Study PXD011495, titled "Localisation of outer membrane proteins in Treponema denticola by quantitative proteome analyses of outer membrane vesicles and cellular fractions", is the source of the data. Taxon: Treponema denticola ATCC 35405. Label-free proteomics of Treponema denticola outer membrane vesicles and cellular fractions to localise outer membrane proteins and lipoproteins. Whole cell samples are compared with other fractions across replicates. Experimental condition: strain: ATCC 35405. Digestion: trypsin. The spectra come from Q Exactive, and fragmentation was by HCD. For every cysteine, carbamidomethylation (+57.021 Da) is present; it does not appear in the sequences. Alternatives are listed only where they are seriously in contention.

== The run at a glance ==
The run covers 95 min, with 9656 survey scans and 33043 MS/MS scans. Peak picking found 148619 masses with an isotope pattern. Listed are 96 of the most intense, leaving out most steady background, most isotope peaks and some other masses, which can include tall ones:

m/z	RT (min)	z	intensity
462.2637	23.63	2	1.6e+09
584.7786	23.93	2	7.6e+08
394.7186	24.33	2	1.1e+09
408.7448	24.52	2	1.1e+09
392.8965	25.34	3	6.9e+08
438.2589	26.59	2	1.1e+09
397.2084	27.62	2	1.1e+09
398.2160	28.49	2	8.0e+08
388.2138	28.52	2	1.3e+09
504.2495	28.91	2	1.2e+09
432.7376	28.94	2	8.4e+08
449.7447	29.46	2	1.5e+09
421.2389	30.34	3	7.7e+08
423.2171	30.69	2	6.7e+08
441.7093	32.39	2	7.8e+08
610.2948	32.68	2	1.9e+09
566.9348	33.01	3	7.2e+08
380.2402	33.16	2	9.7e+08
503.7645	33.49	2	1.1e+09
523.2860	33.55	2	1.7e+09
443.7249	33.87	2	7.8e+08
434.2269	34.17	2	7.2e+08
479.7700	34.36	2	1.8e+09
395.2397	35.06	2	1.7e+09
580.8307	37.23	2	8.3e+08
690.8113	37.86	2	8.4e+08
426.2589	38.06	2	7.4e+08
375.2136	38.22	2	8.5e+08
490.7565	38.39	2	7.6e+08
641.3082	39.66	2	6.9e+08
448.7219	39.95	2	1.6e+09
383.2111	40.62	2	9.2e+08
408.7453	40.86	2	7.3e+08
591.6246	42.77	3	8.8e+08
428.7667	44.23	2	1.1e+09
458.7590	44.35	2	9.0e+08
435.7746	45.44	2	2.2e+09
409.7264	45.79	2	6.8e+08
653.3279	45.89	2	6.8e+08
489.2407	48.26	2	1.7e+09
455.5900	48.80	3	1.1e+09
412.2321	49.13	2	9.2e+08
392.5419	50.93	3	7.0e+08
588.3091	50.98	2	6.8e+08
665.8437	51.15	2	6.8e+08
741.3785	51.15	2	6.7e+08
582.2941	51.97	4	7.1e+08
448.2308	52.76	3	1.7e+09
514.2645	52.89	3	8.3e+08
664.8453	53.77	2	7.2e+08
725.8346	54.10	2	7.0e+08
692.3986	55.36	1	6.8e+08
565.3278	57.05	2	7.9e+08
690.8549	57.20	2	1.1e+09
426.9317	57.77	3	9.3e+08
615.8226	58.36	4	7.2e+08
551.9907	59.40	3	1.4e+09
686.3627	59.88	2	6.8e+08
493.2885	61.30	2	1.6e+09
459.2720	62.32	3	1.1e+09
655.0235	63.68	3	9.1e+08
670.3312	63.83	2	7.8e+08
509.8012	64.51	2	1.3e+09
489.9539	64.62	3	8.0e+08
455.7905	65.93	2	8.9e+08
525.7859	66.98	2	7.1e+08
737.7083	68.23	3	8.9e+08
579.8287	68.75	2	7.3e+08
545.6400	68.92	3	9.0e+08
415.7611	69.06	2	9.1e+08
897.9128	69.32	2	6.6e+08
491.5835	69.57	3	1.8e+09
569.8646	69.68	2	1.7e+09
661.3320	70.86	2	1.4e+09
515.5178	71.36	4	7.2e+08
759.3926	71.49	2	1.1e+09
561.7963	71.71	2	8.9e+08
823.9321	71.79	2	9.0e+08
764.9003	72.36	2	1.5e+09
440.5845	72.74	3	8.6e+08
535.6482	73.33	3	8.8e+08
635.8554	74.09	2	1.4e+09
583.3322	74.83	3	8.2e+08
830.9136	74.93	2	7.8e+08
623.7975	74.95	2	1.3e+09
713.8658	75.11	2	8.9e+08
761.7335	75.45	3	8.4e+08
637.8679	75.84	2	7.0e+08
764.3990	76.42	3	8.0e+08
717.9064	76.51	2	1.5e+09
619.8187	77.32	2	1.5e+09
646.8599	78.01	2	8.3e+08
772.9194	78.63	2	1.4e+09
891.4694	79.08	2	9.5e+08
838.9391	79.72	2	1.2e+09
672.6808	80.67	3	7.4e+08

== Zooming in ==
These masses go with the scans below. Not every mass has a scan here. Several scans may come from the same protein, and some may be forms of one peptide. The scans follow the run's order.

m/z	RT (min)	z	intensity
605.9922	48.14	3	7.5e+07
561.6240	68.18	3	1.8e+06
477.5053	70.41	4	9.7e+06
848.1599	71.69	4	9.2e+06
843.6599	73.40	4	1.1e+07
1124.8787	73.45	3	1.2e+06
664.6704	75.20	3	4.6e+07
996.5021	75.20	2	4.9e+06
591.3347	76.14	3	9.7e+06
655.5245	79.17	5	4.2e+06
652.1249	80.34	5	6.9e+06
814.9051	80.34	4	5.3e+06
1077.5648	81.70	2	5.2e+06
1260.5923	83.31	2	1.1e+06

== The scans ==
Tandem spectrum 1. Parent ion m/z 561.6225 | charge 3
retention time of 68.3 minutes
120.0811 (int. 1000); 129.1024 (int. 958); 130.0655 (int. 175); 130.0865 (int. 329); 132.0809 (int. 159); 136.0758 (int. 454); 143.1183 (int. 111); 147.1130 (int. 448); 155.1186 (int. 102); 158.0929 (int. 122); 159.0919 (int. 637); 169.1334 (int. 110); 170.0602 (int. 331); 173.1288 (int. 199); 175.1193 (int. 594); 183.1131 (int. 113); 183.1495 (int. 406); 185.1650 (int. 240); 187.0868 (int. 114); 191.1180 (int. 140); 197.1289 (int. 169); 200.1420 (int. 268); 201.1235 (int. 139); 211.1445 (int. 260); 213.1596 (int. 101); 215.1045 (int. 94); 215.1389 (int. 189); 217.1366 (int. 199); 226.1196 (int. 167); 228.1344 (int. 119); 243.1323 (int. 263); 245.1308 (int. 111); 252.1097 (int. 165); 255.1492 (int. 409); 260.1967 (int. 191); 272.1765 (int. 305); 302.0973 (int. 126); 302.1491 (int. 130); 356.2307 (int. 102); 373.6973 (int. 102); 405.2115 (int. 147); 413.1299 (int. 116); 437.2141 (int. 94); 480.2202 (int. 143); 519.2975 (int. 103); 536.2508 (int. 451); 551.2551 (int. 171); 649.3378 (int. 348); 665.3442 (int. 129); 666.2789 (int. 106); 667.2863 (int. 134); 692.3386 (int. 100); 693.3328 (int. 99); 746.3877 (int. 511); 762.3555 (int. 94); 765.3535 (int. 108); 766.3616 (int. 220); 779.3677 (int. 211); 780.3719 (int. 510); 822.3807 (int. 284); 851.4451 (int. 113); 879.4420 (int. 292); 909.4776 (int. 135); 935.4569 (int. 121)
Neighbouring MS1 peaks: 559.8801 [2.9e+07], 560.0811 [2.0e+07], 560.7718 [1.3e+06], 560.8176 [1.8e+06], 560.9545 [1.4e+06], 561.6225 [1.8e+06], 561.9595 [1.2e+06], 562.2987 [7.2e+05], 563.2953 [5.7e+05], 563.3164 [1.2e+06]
Peak assignments: no assignments
Sequence: no confident match

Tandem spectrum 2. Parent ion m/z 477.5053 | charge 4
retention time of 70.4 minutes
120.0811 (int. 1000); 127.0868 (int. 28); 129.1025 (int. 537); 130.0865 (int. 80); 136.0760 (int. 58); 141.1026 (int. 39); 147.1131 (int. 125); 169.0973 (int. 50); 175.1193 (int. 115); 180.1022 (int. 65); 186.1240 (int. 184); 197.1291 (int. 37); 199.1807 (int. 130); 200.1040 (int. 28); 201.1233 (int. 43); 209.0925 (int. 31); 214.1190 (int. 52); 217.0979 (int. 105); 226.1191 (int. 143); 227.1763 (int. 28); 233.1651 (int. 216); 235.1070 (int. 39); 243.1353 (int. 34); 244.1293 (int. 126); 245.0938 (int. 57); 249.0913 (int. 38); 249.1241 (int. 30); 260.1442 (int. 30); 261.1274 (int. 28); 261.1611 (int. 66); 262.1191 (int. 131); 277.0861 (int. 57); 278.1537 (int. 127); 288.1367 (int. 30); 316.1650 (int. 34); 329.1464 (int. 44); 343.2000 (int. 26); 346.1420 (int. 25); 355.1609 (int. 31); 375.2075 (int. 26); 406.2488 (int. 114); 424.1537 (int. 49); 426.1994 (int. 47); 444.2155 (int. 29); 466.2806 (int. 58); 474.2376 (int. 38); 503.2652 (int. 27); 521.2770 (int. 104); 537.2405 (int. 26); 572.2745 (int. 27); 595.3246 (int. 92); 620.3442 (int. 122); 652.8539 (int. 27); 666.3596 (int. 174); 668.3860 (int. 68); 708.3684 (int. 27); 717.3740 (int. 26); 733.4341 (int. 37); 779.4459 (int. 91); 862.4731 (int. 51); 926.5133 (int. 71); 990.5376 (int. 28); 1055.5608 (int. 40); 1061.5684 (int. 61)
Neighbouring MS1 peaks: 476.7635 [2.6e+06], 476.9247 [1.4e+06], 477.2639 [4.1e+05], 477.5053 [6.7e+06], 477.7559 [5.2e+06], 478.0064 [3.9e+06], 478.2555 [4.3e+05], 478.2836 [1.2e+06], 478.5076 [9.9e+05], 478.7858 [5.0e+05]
Peak assignments: immonium F = 120.0811; y1-H2O = 129.1025; y1-NH3 = 130.0865; y1 = 147.1131; NV-CO internal = 186.1240; AQ internal = 200.1040; NV internal = 214.1190; a2 = 233.1651; EI internal = 243.1353; DK internal = 244.1293; y2-H2O = 260.1442; y2-NH3 = 261.1274; b2 = 261.1611; FN internal = 262.1191; y2 = 278.1537; AQE internal = 329.1464; VDK internal = 343.2000; b3 = 375.2075; y3 = 406.2488; VDKM internal = 474.2376; y4-H2O = 503.2652; y4 = 521.2770; y5 = 620.3442; y11++ = 652.8539; y12-H2O++ = 708.3684; y12++ = 717.3740; y6 = 733.4341; y7 = 862.4731; y8 = 990.5376; y9 = 1061.5684
Sequence: IFNVEDKAQEIVDKMK (confident)
Likely also present: IIM[Oxidation]EFIAEYKR/3 at m/z 476.92, with y1 = 175.1193; b2 = 227.1763; y3 = 466.2806; y4 = 595.3246; y5 = 666.3596; y6 = 779.4459; y7 = 926.5133; y8 = 1055.5608

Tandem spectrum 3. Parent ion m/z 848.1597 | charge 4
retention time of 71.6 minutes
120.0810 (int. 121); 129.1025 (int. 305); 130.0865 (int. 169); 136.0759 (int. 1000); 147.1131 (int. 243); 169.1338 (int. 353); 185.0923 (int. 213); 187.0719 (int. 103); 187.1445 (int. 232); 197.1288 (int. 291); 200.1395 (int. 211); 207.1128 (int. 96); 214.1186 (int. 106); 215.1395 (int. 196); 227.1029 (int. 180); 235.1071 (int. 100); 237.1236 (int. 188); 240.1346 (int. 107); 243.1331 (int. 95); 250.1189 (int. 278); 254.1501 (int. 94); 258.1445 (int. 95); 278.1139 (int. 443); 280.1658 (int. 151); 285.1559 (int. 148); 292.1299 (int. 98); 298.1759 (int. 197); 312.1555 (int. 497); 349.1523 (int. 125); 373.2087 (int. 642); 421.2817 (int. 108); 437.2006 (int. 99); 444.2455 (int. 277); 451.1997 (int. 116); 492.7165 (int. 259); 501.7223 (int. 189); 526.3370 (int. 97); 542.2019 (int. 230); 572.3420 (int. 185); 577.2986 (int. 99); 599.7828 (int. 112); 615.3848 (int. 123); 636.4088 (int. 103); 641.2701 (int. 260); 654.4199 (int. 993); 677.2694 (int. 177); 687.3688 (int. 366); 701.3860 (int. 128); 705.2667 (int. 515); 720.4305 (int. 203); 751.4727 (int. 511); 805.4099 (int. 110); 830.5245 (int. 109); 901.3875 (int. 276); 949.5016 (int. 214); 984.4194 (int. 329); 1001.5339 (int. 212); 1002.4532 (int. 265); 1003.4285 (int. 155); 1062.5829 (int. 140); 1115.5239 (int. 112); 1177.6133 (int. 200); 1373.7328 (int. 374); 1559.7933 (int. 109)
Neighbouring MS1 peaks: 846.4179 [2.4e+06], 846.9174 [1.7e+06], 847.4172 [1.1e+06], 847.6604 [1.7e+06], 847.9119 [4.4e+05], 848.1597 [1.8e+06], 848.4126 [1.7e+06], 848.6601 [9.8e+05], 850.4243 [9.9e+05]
Peak assignments: immonium F = 120.0810; y1-H2O = 129.1025; y1-NH3 = 130.0865; immonium Y = 136.0759; y1 = 147.1131; PV-CO internal = 169.1338; EG internal = 187.0719; TI-CO internal = 187.1445; PV internal = 197.1288; KA internal = 200.1395; YA-CO internal = 207.1128; TI internal = 215.1395; EP internal = 227.1029; YA internal = 235.1071; YN-CO internal = 250.1189; y2-H2O = 258.1445; YN internal = 278.1139; PVT-H2O internal = 280.1658; YAG internal = 292.1299; PVT internal = 298.1759; PVD internal = 312.1555; NYA internal = 349.1523; y3 = 373.2087; y4 = 444.2455; b8++ = 451.1997; b9-H2O++ = 492.7165; b9++ = 501.7223; b5 = 542.2019; y5 = 572.3420; b11-H2O++ = 599.7828; b6-CH4SO = 641.2701; a6 = 677.2694; y12++ = 687.3688; y6 = 701.3860; b6 = 705.2667; b8 = 901.3875; y8 = 949.5016; b9-H2O = 984.4194; y9 = 1062.5829; b10 = 1115.5239; y10 = 1177.6133; y12 = 1373.7328; y14 = 1559.7933
Sequence: M[Oxidation]EGAHYPVTITTYNYAGEPVDLTFEKAPEK as its M+2 isotope (probable)

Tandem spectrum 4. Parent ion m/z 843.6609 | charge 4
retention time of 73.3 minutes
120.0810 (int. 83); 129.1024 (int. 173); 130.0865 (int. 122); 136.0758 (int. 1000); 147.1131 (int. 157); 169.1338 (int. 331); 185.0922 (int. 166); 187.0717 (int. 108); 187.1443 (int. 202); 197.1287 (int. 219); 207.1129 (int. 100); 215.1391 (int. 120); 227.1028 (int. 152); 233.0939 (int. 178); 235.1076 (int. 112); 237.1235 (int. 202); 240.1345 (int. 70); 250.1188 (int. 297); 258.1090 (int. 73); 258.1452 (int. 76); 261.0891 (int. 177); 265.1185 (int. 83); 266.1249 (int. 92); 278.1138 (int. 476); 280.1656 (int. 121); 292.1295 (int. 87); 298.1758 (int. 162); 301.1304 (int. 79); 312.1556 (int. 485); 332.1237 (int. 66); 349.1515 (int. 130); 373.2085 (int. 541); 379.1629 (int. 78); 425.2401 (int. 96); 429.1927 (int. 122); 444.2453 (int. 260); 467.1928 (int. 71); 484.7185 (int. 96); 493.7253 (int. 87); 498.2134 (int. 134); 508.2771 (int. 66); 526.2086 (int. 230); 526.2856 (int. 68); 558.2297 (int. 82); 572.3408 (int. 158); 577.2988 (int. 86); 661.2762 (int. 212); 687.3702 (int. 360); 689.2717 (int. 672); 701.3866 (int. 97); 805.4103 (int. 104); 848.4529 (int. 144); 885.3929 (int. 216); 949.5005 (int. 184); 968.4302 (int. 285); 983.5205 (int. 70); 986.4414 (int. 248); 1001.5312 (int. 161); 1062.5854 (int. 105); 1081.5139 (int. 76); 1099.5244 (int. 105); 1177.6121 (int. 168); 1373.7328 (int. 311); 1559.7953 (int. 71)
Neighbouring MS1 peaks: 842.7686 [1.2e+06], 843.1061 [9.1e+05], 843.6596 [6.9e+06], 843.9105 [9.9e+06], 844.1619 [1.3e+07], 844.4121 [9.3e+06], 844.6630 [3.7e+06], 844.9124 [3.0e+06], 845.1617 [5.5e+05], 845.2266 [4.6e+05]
Peak assignments: immonium F = 120.0810; y1-H2O = 129.1024; y1-NH3 = 130.0865; immonium Y = 136.0758; y1 = 147.1131; PV-CO internal = 169.1338; EG internal = 187.0717; TI-CO internal = 187.1443; PV internal = 197.1287; YA-CO internal = 207.1129; TI internal = 215.1391; EP internal = 227.1028; a2 = 233.0939; YA internal = 235.1076; TY-CO internal = 237.1235; YN-CO internal = 250.1188; EGA internal = 258.1090; y2-H2O = 258.1452; b2 = 261.0891; TY internal = 265.1185; GAH internal = 266.1249; YN internal = 278.1138; PVT-H2O internal = 280.1656; YAG internal = 292.1295; PVT internal = 298.1758; HY internal = 301.1304; PVD internal = 312.1556; NYA internal = 349.1515; y3 = 373.2085; TYN internal = 379.1629; PVDL internal = 425.2401; y4 = 444.2453; b9-H2O++ = 484.7185; b9++ = 493.7253; a5 = 498.2134; b5 = 526.2086; PVDLT internal = 526.2856; y5 = 572.3408; a6 = 661.2762; y12++ = 687.3702; b6 = 689.2717; y6 = 701.3866; y7 = 848.4529; b8 = 885.3929; y8 = 949.5005; b9-H2O = 968.4302; b9 = 986.4414; y9 = 1062.5854; b10-H2O = 1081.5139; b10 = 1099.5244; y10 = 1177.6121; y12 = 1373.7328; y14 = 1559.7953
Sequence: MEGAHYPVTITTYNYAGEPVDLTFEKAPEK (confident)

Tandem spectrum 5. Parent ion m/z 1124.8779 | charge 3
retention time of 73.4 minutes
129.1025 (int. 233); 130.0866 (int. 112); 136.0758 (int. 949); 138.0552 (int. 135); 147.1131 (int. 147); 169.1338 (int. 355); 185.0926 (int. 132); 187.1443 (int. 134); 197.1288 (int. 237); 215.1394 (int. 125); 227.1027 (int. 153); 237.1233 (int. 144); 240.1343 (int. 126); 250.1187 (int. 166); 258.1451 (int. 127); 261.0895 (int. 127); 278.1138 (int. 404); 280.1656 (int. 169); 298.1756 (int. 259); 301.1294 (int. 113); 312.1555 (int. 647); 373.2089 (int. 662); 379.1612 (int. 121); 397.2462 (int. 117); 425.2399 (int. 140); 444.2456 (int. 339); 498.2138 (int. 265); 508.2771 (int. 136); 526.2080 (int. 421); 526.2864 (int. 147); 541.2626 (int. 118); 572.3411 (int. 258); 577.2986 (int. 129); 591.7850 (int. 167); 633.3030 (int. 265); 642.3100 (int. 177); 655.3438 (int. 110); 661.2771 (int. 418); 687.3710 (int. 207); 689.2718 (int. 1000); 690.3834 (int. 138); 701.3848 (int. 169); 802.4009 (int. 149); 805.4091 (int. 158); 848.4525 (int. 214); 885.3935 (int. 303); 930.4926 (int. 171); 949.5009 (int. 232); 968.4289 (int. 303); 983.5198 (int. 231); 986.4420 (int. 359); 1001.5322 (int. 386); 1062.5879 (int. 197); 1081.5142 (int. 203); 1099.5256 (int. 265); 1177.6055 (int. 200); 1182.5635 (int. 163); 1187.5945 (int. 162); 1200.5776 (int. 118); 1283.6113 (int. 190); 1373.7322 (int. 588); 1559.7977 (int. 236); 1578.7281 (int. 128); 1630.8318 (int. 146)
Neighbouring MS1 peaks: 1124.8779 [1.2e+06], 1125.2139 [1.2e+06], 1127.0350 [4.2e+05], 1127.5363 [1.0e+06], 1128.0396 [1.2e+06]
Peak assignments: y1-H2O = 129.1025; y1-NH3 = 130.0866; immonium Y = 136.0758; y1 = 147.1131; PV-CO internal = 169.1338; TI-CO internal = 187.1443; PV internal = 197.1288; TI internal = 215.1394; EP internal = 227.1027; YN-CO internal = 250.1187; y2-H2O = 258.1451; b2 = 261.0895; YN internal = 278.1138; PVT-H2O internal = 280.1656; PVT internal = 298.1756; HY internal = 301.1294; PVD internal = 312.1555; y3 = 373.2089; TYN internal = 379.1612; PVDL internal = 425.2399; y4 = 444.2456; a5 = 498.2138; b5 = 526.2080; PVDLT internal = 526.2864; b10-H2O++ = 541.2626; y5 = 572.3411; b11-H2O++ = 591.7850; b12-H2O++ = 642.3100; a6 = 661.2771; y12++ = 687.3710; b6 = 689.2718; y6 = 701.3848; y7 = 848.4525; b8 = 885.3935; y8 = 949.5009; b9-H2O = 968.4289; b9 = 986.4420; y9 = 1062.5879; b10-H2O = 1081.5142; b10 = 1099.5256; y10 = 1177.6055; b11-H2O = 1182.5635; b11 = 1200.5776; b12-H2O = 1283.6113; y12 = 1373.7322; y14 = 1559.7977; b14 = 1578.7281; y15 = 1630.8318
Sequence: MEGAHYPVTITTYNYAGEPVDLTFEKAPEK as its M+1 isotope (confident)

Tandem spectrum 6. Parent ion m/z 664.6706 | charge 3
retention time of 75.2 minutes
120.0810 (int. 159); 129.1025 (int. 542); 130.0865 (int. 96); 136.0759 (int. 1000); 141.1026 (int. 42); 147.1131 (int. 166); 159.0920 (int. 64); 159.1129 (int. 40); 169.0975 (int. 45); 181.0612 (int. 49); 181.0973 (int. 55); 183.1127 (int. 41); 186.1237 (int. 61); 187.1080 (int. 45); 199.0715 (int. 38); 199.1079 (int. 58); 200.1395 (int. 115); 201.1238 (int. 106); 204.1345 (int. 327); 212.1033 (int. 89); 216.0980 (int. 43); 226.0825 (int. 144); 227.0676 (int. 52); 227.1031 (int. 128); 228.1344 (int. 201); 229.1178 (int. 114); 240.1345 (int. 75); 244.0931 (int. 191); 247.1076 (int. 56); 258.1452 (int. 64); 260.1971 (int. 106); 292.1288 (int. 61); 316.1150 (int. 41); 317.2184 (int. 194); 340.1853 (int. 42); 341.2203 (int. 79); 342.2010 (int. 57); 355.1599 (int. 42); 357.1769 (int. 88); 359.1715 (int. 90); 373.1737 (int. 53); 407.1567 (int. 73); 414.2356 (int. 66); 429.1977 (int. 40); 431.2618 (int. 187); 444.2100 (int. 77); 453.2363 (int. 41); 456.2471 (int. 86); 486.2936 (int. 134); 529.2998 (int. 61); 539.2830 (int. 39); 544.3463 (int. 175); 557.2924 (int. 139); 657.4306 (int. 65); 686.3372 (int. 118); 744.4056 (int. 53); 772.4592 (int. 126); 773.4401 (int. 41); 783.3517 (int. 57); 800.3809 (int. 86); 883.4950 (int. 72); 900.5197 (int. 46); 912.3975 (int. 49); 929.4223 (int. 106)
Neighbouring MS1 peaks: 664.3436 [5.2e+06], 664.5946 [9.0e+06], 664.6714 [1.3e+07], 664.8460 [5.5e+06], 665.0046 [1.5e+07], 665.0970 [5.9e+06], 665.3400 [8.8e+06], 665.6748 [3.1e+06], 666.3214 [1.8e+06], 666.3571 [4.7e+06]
Peak assignments: y1-H2O = 129.1025; y1-NH3 = 130.0865; immonium Y = 136.0759; y1 = 147.1131; y3++ = 159.1129; y2-H2O = 186.1237; y2-NH3 = 187.1080; LN-CO internal = 200.1395; DI-CO internal = 201.1238; y2 = 204.1345; EN-CO internal = 216.0980; EN-H2O internal = 226.0825; LN internal = 228.1344; DI internal = 229.1178; b2-H2O = 240.1345; EN internal = 244.0931; b2 = 258.1452; YQ internal = 292.1288; EDA internal = 316.1150; y3 = 317.2184; ILN internal = 341.2203; DIL internal = 342.2010; b3-H2O = 355.1599; LEN internal = 357.1769; b3 = 373.1737; NEY internal = 407.1567; y4-NH3 = 414.2356; EDAL internal = 429.1977; y4 = 431.2618; b4 = 444.2100; DILN internal = 456.2471; a5 = 529.2998; b5-H2O = 539.2830; y5 = 544.3463; b5 = 557.2924; y6 = 657.4306; b6 = 686.3372; y7 = 772.4592; b7-NH3 = 783.3517; b7 = 800.3809; y8-NH3 = 883.4950; y8 = 900.5197; b8-NH3 = 912.3975; b8 = 929.4223
Sequence: KEDALENEYQDILNIGK (confident)

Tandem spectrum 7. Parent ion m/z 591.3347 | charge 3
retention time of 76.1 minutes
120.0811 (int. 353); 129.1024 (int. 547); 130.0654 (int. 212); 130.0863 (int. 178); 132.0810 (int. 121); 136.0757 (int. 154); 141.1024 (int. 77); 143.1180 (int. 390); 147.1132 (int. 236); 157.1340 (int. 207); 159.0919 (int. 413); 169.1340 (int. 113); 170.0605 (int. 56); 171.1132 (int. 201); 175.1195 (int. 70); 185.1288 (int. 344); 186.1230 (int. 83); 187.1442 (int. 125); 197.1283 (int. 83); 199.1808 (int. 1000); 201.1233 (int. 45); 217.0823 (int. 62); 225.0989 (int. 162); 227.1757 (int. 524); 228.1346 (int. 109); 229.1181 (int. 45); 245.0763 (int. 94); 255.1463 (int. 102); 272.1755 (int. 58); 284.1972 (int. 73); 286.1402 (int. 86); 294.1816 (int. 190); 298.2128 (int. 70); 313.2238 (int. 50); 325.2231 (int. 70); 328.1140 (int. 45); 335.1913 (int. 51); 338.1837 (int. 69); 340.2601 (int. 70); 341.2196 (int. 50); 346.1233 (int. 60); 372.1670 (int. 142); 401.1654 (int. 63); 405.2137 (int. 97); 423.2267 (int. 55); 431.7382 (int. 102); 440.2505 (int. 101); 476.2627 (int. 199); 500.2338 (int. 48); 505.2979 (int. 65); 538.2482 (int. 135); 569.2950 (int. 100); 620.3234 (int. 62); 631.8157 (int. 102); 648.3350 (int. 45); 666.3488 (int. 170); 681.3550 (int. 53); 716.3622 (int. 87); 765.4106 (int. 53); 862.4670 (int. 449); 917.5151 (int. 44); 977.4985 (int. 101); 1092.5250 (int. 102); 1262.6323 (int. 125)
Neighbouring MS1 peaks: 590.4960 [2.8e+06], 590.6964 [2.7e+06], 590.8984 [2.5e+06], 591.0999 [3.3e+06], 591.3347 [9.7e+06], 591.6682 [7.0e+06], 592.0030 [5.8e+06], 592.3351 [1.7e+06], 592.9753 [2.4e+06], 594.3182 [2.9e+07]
Peak assignments: immonium F = 120.0811; y1-H2O = 129.1024; y1-NH3 = 130.0863; AV-CO internal = 143.1180; y1 = 147.1132; LA-CO internal = 157.1340; PV-CO internal = 169.1340; AV internal = 171.1132; LA internal = 185.1288; PV internal = 197.1283; a2 = 199.1808; LD-CO internal = 201.1233; DE-CO internal = 217.0823; b2 = 227.1757; AVG internal = 228.1346; LD internal = 229.1181; DE internal = 245.0763; LAV internal = 284.1972; GLD internal = 286.1402; y2 = 294.1816; ILA internal = 298.2128; PVK internal = 325.2231; DDP internal = 328.1140; b3 = 340.2601; LAVG internal = 341.2196; GLDD internal = 401.1654; y3-H2O = 405.2137; y3 = 423.2267; y7++ = 431.7382; DPVK internal = 440.2505; y4 = 538.2482; PVKDE internal = 569.2950; y11++ = 631.8157; y5-H2O = 648.3350; y5 = 666.3488; y12++ = 681.3550; PVKDEF internal = 716.3622; y6 = 765.4106; y7 = 862.4670; y8 = 977.4985; y9 = 1092.5250; y11 = 1262.6323
Sequence: LILAVGLDDPVKDEFK (confident)

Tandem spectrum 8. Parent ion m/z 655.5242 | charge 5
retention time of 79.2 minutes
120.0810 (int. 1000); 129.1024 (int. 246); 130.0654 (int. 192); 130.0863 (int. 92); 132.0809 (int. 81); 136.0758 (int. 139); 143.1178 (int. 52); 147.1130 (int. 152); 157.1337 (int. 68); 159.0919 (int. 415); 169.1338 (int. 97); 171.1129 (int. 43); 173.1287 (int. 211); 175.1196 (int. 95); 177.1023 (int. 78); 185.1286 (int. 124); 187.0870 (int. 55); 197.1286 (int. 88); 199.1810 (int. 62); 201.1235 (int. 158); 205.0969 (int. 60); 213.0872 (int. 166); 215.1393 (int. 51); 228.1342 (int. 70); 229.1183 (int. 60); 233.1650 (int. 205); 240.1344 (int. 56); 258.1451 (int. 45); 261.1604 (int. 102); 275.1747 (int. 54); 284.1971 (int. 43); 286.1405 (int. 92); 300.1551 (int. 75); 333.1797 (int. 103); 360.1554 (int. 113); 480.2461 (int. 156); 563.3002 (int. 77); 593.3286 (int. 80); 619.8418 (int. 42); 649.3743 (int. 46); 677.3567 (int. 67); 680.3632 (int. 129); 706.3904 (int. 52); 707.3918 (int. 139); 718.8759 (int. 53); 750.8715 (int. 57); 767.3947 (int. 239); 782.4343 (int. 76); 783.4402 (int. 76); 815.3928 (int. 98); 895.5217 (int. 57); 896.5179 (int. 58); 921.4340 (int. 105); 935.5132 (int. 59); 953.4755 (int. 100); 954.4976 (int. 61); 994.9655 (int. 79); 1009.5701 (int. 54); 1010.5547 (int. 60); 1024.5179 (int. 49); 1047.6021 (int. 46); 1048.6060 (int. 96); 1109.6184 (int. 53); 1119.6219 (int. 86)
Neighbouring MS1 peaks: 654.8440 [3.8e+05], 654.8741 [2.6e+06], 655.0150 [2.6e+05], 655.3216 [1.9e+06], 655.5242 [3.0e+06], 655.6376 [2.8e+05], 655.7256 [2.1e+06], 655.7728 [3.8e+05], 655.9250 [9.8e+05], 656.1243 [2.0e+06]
Peak assignments: immonium F = 120.0810; y1-H2O = 129.1024; y1-NH3 = 130.0863; y1 = 147.1130; immonium W = 159.0919; SL-CO internal = 173.1287; FG-CO internal = 177.1023; SL internal = 201.1235; FG internal = 205.0969; PD internal = 213.0872; ID internal = 229.1183; FI-CO internal = 233.1650; y2-H2O = 258.1451; FI internal = 261.1604; y3 = 333.1797; PDF internal = 360.1554; y4 = 480.2461; b9++ = 563.3002; y5 = 593.3286; b10++ = 619.8418; b11++ = 677.3567; y6 = 680.3632; b12++ = 750.8715; y7 = 767.3947; b13++ = 815.3928; b15++ = 921.4340; y8 = 953.4755; b16++ = 994.9655; y9 = 1024.5179
Sequence: DKRPEKEEIIDM[Oxidation]EPDFIFAWSSLFGEK as its M+1 isotope (confident)

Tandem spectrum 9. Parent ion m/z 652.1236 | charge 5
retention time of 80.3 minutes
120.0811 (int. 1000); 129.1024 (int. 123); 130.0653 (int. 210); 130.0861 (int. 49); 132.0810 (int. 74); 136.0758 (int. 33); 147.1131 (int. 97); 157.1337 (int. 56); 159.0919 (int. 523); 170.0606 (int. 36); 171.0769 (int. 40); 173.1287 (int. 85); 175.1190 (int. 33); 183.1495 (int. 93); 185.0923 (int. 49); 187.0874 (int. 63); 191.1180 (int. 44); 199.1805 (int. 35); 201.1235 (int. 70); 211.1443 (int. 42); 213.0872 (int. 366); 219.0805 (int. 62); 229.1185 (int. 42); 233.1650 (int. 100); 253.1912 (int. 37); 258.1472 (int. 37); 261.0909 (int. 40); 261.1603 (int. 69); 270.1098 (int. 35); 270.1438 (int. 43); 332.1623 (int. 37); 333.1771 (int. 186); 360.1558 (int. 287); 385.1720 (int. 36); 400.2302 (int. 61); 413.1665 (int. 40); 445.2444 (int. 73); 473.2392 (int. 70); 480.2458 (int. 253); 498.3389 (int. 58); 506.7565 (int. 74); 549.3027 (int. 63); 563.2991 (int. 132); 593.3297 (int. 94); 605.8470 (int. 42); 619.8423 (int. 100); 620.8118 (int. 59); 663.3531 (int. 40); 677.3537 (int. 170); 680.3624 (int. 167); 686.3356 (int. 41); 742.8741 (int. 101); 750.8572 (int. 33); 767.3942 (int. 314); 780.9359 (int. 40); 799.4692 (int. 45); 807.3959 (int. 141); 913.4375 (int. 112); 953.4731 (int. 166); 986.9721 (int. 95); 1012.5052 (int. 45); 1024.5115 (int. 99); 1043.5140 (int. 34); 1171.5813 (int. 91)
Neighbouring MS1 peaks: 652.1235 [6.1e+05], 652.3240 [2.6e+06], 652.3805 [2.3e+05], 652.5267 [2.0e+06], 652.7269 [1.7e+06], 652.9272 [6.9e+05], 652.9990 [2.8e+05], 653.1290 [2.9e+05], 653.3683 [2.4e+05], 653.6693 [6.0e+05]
Peak assignments: immonium F = 120.0811; y1-H2O = 129.1024; y1-NH3 = 130.0861; y1 = 147.1131; immonium W = 159.0919; SL-CO internal = 173.1287; PD-CO internal = 185.0923; SL internal = 201.1235; PD internal = 213.0872; ID internal = 229.1185; FI-CO internal = 233.1650; y2-H2O = 258.1472; ME internal = 261.0909; FI internal = 261.1603; y3 = 333.1771; PDF internal = 360.1558; b3 = 400.2302; PDFI internal = 473.2392; y4 = 480.2458; b8++ = 506.7565; b9++ = 563.2991; y5 = 593.3297; b10++ = 619.8423; b11++ = 677.3537; y6 = 680.3624; b12++ = 742.8741; y7 = 767.3942; b13++ = 807.3959; b15++ = 913.4375; y8 = 953.4731; b16++ = 986.9721; b8 = 1012.5052; y9 = 1024.5115; b17++ = 1043.5140; y10 = 1171.5813
Sequence: DKRPEKEEIIDMEPDFIFAWSSLFGEK (confident)

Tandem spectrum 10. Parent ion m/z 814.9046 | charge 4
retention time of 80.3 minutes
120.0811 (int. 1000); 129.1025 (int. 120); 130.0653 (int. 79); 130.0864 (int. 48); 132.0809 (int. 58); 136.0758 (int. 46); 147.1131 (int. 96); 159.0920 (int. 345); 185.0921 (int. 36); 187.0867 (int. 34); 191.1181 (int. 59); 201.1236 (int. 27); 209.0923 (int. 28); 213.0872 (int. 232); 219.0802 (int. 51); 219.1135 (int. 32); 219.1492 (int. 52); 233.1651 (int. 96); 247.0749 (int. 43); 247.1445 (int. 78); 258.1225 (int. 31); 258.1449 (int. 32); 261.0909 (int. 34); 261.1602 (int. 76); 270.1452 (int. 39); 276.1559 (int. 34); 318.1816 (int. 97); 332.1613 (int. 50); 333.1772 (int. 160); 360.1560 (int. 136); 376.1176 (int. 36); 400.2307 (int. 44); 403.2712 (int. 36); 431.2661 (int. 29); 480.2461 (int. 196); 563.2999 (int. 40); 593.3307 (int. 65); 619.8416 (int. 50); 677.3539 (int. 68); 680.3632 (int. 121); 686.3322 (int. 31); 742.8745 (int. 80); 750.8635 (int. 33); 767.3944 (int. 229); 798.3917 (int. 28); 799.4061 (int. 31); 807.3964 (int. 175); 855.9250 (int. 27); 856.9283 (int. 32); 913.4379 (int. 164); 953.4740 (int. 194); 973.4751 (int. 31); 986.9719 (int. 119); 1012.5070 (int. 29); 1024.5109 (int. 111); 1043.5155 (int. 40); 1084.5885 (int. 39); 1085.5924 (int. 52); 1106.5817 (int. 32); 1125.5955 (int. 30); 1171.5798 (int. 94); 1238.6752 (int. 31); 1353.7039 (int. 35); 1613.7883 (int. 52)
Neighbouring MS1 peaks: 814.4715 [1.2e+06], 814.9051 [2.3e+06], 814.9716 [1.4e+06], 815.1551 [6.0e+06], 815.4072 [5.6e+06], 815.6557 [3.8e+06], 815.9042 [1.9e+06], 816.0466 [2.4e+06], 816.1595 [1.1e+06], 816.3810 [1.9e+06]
Same neutral mass as scan 9, in a different charge state and at about the same time. Shared peaks include scan 9's y3, y4, y5, y6, y7, y8, y9 and y10.
Peak assignments: immonium F = 120.0811; y1-H2O = 129.1025; y1-NH3 = 130.0864; y1 = 147.1131; immonium W = 159.0920; PD-CO internal = 185.0921; FA-CO internal = 191.1181; SL internal = 201.1236; PD internal = 213.0872; DM-CO internal = 219.0802; FA internal = 219.1135; FI-CO internal = 233.1651; DM internal = 247.0749; AW internal = 258.1225; y2-H2O = 258.1449; ME internal = 261.0909; FI internal = 261.1602; y2 = 276.1559; LFG internal = 318.1816; y3 = 333.1772; PDF internal = 360.1560; DME internal = 376.1176; b3 = 400.2307; y4 = 480.2461; b9++ = 563.2999; y5 = 593.3307; b10++ = 619.8416; b11++ = 677.3539; y6 = 680.3632; b12++ = 742.8745; y7 = 767.3944; b13-H2O++ = 798.3917; b13++ = 807.3964; b14++ = 855.9250; b15++ = 913.4379; y8 = 953.4740; b16++ = 986.9719; b8 = 1012.5070; y9 = 1024.5109; b17++ = 1043.5155; b9 = 1125.5955; y10 = 1171.5798; b10 = 1238.6752; b11 = 1353.7039; b13 = 1613.7883
Sequence: DKRPEKEEIIDMEPDFIFAWSSLFGEK (confident)

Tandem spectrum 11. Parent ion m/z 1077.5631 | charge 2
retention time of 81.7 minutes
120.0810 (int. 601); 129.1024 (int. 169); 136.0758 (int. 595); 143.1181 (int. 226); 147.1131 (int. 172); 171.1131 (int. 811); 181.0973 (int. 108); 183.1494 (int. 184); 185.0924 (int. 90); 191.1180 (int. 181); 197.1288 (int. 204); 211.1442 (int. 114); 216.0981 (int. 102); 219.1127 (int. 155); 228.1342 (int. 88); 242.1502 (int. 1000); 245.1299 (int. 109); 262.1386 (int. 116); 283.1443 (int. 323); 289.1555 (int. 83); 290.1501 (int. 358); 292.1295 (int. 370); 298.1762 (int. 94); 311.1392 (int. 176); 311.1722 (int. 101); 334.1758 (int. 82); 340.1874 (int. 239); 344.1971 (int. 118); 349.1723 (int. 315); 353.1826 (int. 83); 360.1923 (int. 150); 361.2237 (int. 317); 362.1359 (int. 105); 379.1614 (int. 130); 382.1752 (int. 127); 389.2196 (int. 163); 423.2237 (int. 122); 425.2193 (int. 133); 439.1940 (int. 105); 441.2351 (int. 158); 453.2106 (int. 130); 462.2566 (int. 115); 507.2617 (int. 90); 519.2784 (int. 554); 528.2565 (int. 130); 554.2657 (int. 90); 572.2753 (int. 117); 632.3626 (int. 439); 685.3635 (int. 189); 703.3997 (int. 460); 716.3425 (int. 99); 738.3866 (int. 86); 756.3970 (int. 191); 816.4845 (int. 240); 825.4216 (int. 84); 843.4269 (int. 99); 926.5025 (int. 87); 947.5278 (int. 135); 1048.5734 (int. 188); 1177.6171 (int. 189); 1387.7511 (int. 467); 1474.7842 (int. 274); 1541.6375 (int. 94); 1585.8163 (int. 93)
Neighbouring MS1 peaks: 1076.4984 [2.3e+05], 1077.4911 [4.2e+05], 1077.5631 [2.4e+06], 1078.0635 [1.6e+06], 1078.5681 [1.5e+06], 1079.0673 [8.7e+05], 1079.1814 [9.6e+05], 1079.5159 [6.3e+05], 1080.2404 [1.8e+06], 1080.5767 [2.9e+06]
Peak assignments: immonium F = 120.0810; y1-H2O = 129.1024; immonium Y = 136.0758; a2 = 143.1181; y1 = 147.1131; b2 = 171.1131; PI-CO internal = 183.1494; SP internal = 185.0924; AF-CO internal = 191.1180; PI internal = 211.1442; QS internal = 216.0981; AF internal = 219.1127; b3 = 242.1502; ML internal = 245.1299; y2 = 262.1386; FY-CO internal = 283.1443; AAF internal = 290.1501; YQ internal = 292.1295; SPI internal = 298.1762; FY internal = 311.1392; PIE internal = 340.1874; y3 = 349.1723; a4 = 361.2237; ETM internal = 362.1359; YQS internal = 379.1614; AFY internal = 382.1752; b4 = 389.2196; PIET internal = 441.2351; AAFY internal = 453.2106; y4 = 462.2566; y5 = 519.2784; PIETM internal = 572.2753; y6 = 632.3626; PIETML internal = 685.3635; y7 = 703.3997; y8 = 816.4845; y9 = 947.5278; y10 = 1048.5734; y11 = 1177.6171; y13 = 1387.7511; y14 = 1474.7842; y15-NH3 = 1585.8163
Sequence: VAAFYQSPIETMLALGLSDK (confident)

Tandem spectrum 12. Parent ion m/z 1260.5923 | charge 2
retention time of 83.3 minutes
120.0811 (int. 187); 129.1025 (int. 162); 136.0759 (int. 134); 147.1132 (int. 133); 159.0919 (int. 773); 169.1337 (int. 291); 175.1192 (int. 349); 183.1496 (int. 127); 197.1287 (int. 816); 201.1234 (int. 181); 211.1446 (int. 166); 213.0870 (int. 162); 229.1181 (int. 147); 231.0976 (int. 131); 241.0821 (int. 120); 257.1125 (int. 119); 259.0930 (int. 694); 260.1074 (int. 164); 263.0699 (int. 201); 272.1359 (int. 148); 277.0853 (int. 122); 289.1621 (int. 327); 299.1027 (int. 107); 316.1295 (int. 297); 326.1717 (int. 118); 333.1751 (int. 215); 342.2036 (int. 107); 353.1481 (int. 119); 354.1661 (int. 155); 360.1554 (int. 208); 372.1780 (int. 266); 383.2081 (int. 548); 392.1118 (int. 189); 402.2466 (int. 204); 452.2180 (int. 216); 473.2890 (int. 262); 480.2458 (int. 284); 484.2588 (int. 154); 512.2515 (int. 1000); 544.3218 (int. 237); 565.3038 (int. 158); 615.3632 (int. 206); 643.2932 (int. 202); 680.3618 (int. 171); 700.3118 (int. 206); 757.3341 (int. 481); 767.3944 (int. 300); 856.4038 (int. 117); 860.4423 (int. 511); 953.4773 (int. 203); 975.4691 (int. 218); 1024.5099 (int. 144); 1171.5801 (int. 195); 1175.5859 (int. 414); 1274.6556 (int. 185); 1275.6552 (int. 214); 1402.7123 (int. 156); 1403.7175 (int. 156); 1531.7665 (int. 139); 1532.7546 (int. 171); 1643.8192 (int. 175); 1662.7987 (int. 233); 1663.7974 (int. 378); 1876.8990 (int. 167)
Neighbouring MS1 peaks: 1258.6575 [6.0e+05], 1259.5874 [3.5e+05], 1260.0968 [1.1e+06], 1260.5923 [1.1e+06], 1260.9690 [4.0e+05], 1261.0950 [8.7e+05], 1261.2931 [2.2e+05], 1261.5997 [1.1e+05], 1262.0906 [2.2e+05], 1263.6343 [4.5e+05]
Peak assignments: immonium F = 120.0811; y1-H2O = 129.1025; y1 = 147.1132; immonium W = 159.0919; a2 = 231.0976; b2-H2O = 241.0821; b2 = 259.0930; y3 = 333.1751; IID internal = 342.2036; b3-H2O = 354.1661; PDF internal = 360.1554; b3 = 372.1780; DM[Oxidation]E internal = 392.1118; y4 = 480.2458; y6 = 680.3618; y7 = 767.3944; y8 = 953.4773; y9 = 1024.5099; y10 = 1171.5801; y14 = 1643.8192
Sequence: EEIIDM[Oxidation]EPDFIFAWSSLFGEK as its M+1 isotope (confident)

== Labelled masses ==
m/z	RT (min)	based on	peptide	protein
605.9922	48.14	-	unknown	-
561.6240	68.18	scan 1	unknown	-
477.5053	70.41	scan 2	IFNVEDKAQEIVDKMK	Iron compound ABC transporter, periplasmic iron compound-binding protein, putative (Q73PN9)
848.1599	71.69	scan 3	M[Oxidation]EGAHYPVTITTYNYAGEPVDLTFEKAPEK as its M+2 isotope	Iron compound ABC transporter, periplasmic iron compound-binding protein, putative (Q73PN9)
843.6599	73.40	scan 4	MEGAHYPVTITTYNYAGEPVDLTFEKAPEK	Iron compound ABC transporter, periplasmic iron compound-binding protein, putative (Q73PN9)
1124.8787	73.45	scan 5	MEGAHYPVTITTYNYAGEPVDLTFEKAPEK as its M+1 isotope	Iron compound ABC transporter, periplasmic iron compound-binding protein, putative (Q73PN9)
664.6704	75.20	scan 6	KEDALENEYQDILNIGK	Iron compound ABC transporter, periplasmic iron compound-binding protein, putative (Q73PN9)
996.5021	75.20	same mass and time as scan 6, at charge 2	KEDALENEYQDILNIGK	Iron compound ABC transporter, periplasmic iron compound-binding protein, putative (Q73PN9)
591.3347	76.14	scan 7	LILAVGLDDPVKDEFK	Iron compound ABC transporter, periplasmic iron compound-binding protein, putative (Q73PN9)
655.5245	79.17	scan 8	DKRPEKEEIIDM[Oxidation]EPDFIFAWSSLFGEK as its M+1 isotope	Iron compound ABC transporter, periplasmic iron compound-binding protein, putative (Q73PN9)
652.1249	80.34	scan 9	DKRPEKEEIIDMEPDFIFAWSSLFGEK	Iron compound ABC transporter, periplasmic iron compound-binding protein, putative (Q73PN9)
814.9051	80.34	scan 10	DKRPEKEEIIDMEPDFIFAWSSLFGEK	Iron compound ABC transporter, periplasmic iron compound-binding protein, putative (Q73PN9)
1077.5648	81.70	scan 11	VAAFYQSPIETMLALGLSDK	Iron compound ABC transporter, periplasmic iron compound-binding protein, putative (Q73PN9)
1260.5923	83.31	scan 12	EEIIDM[Oxidation]EPDFIFAWSSLFGEK as its M+1 isotope	Iron compound ABC transporter, periplasmic iron compound-binding protein, putative (Q73PN9)

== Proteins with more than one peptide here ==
- Scans 2, 3, 4, 5, 6, 7, 8, 9, 10, 11 and 12: 7 peptides of Iron compound ABC transporter, periplasmic iron compound-binding protein, putative (TDE_0758, Q73PN9). These scans cover residues 38-103, 113-139 and 164-196 of its 331 residues.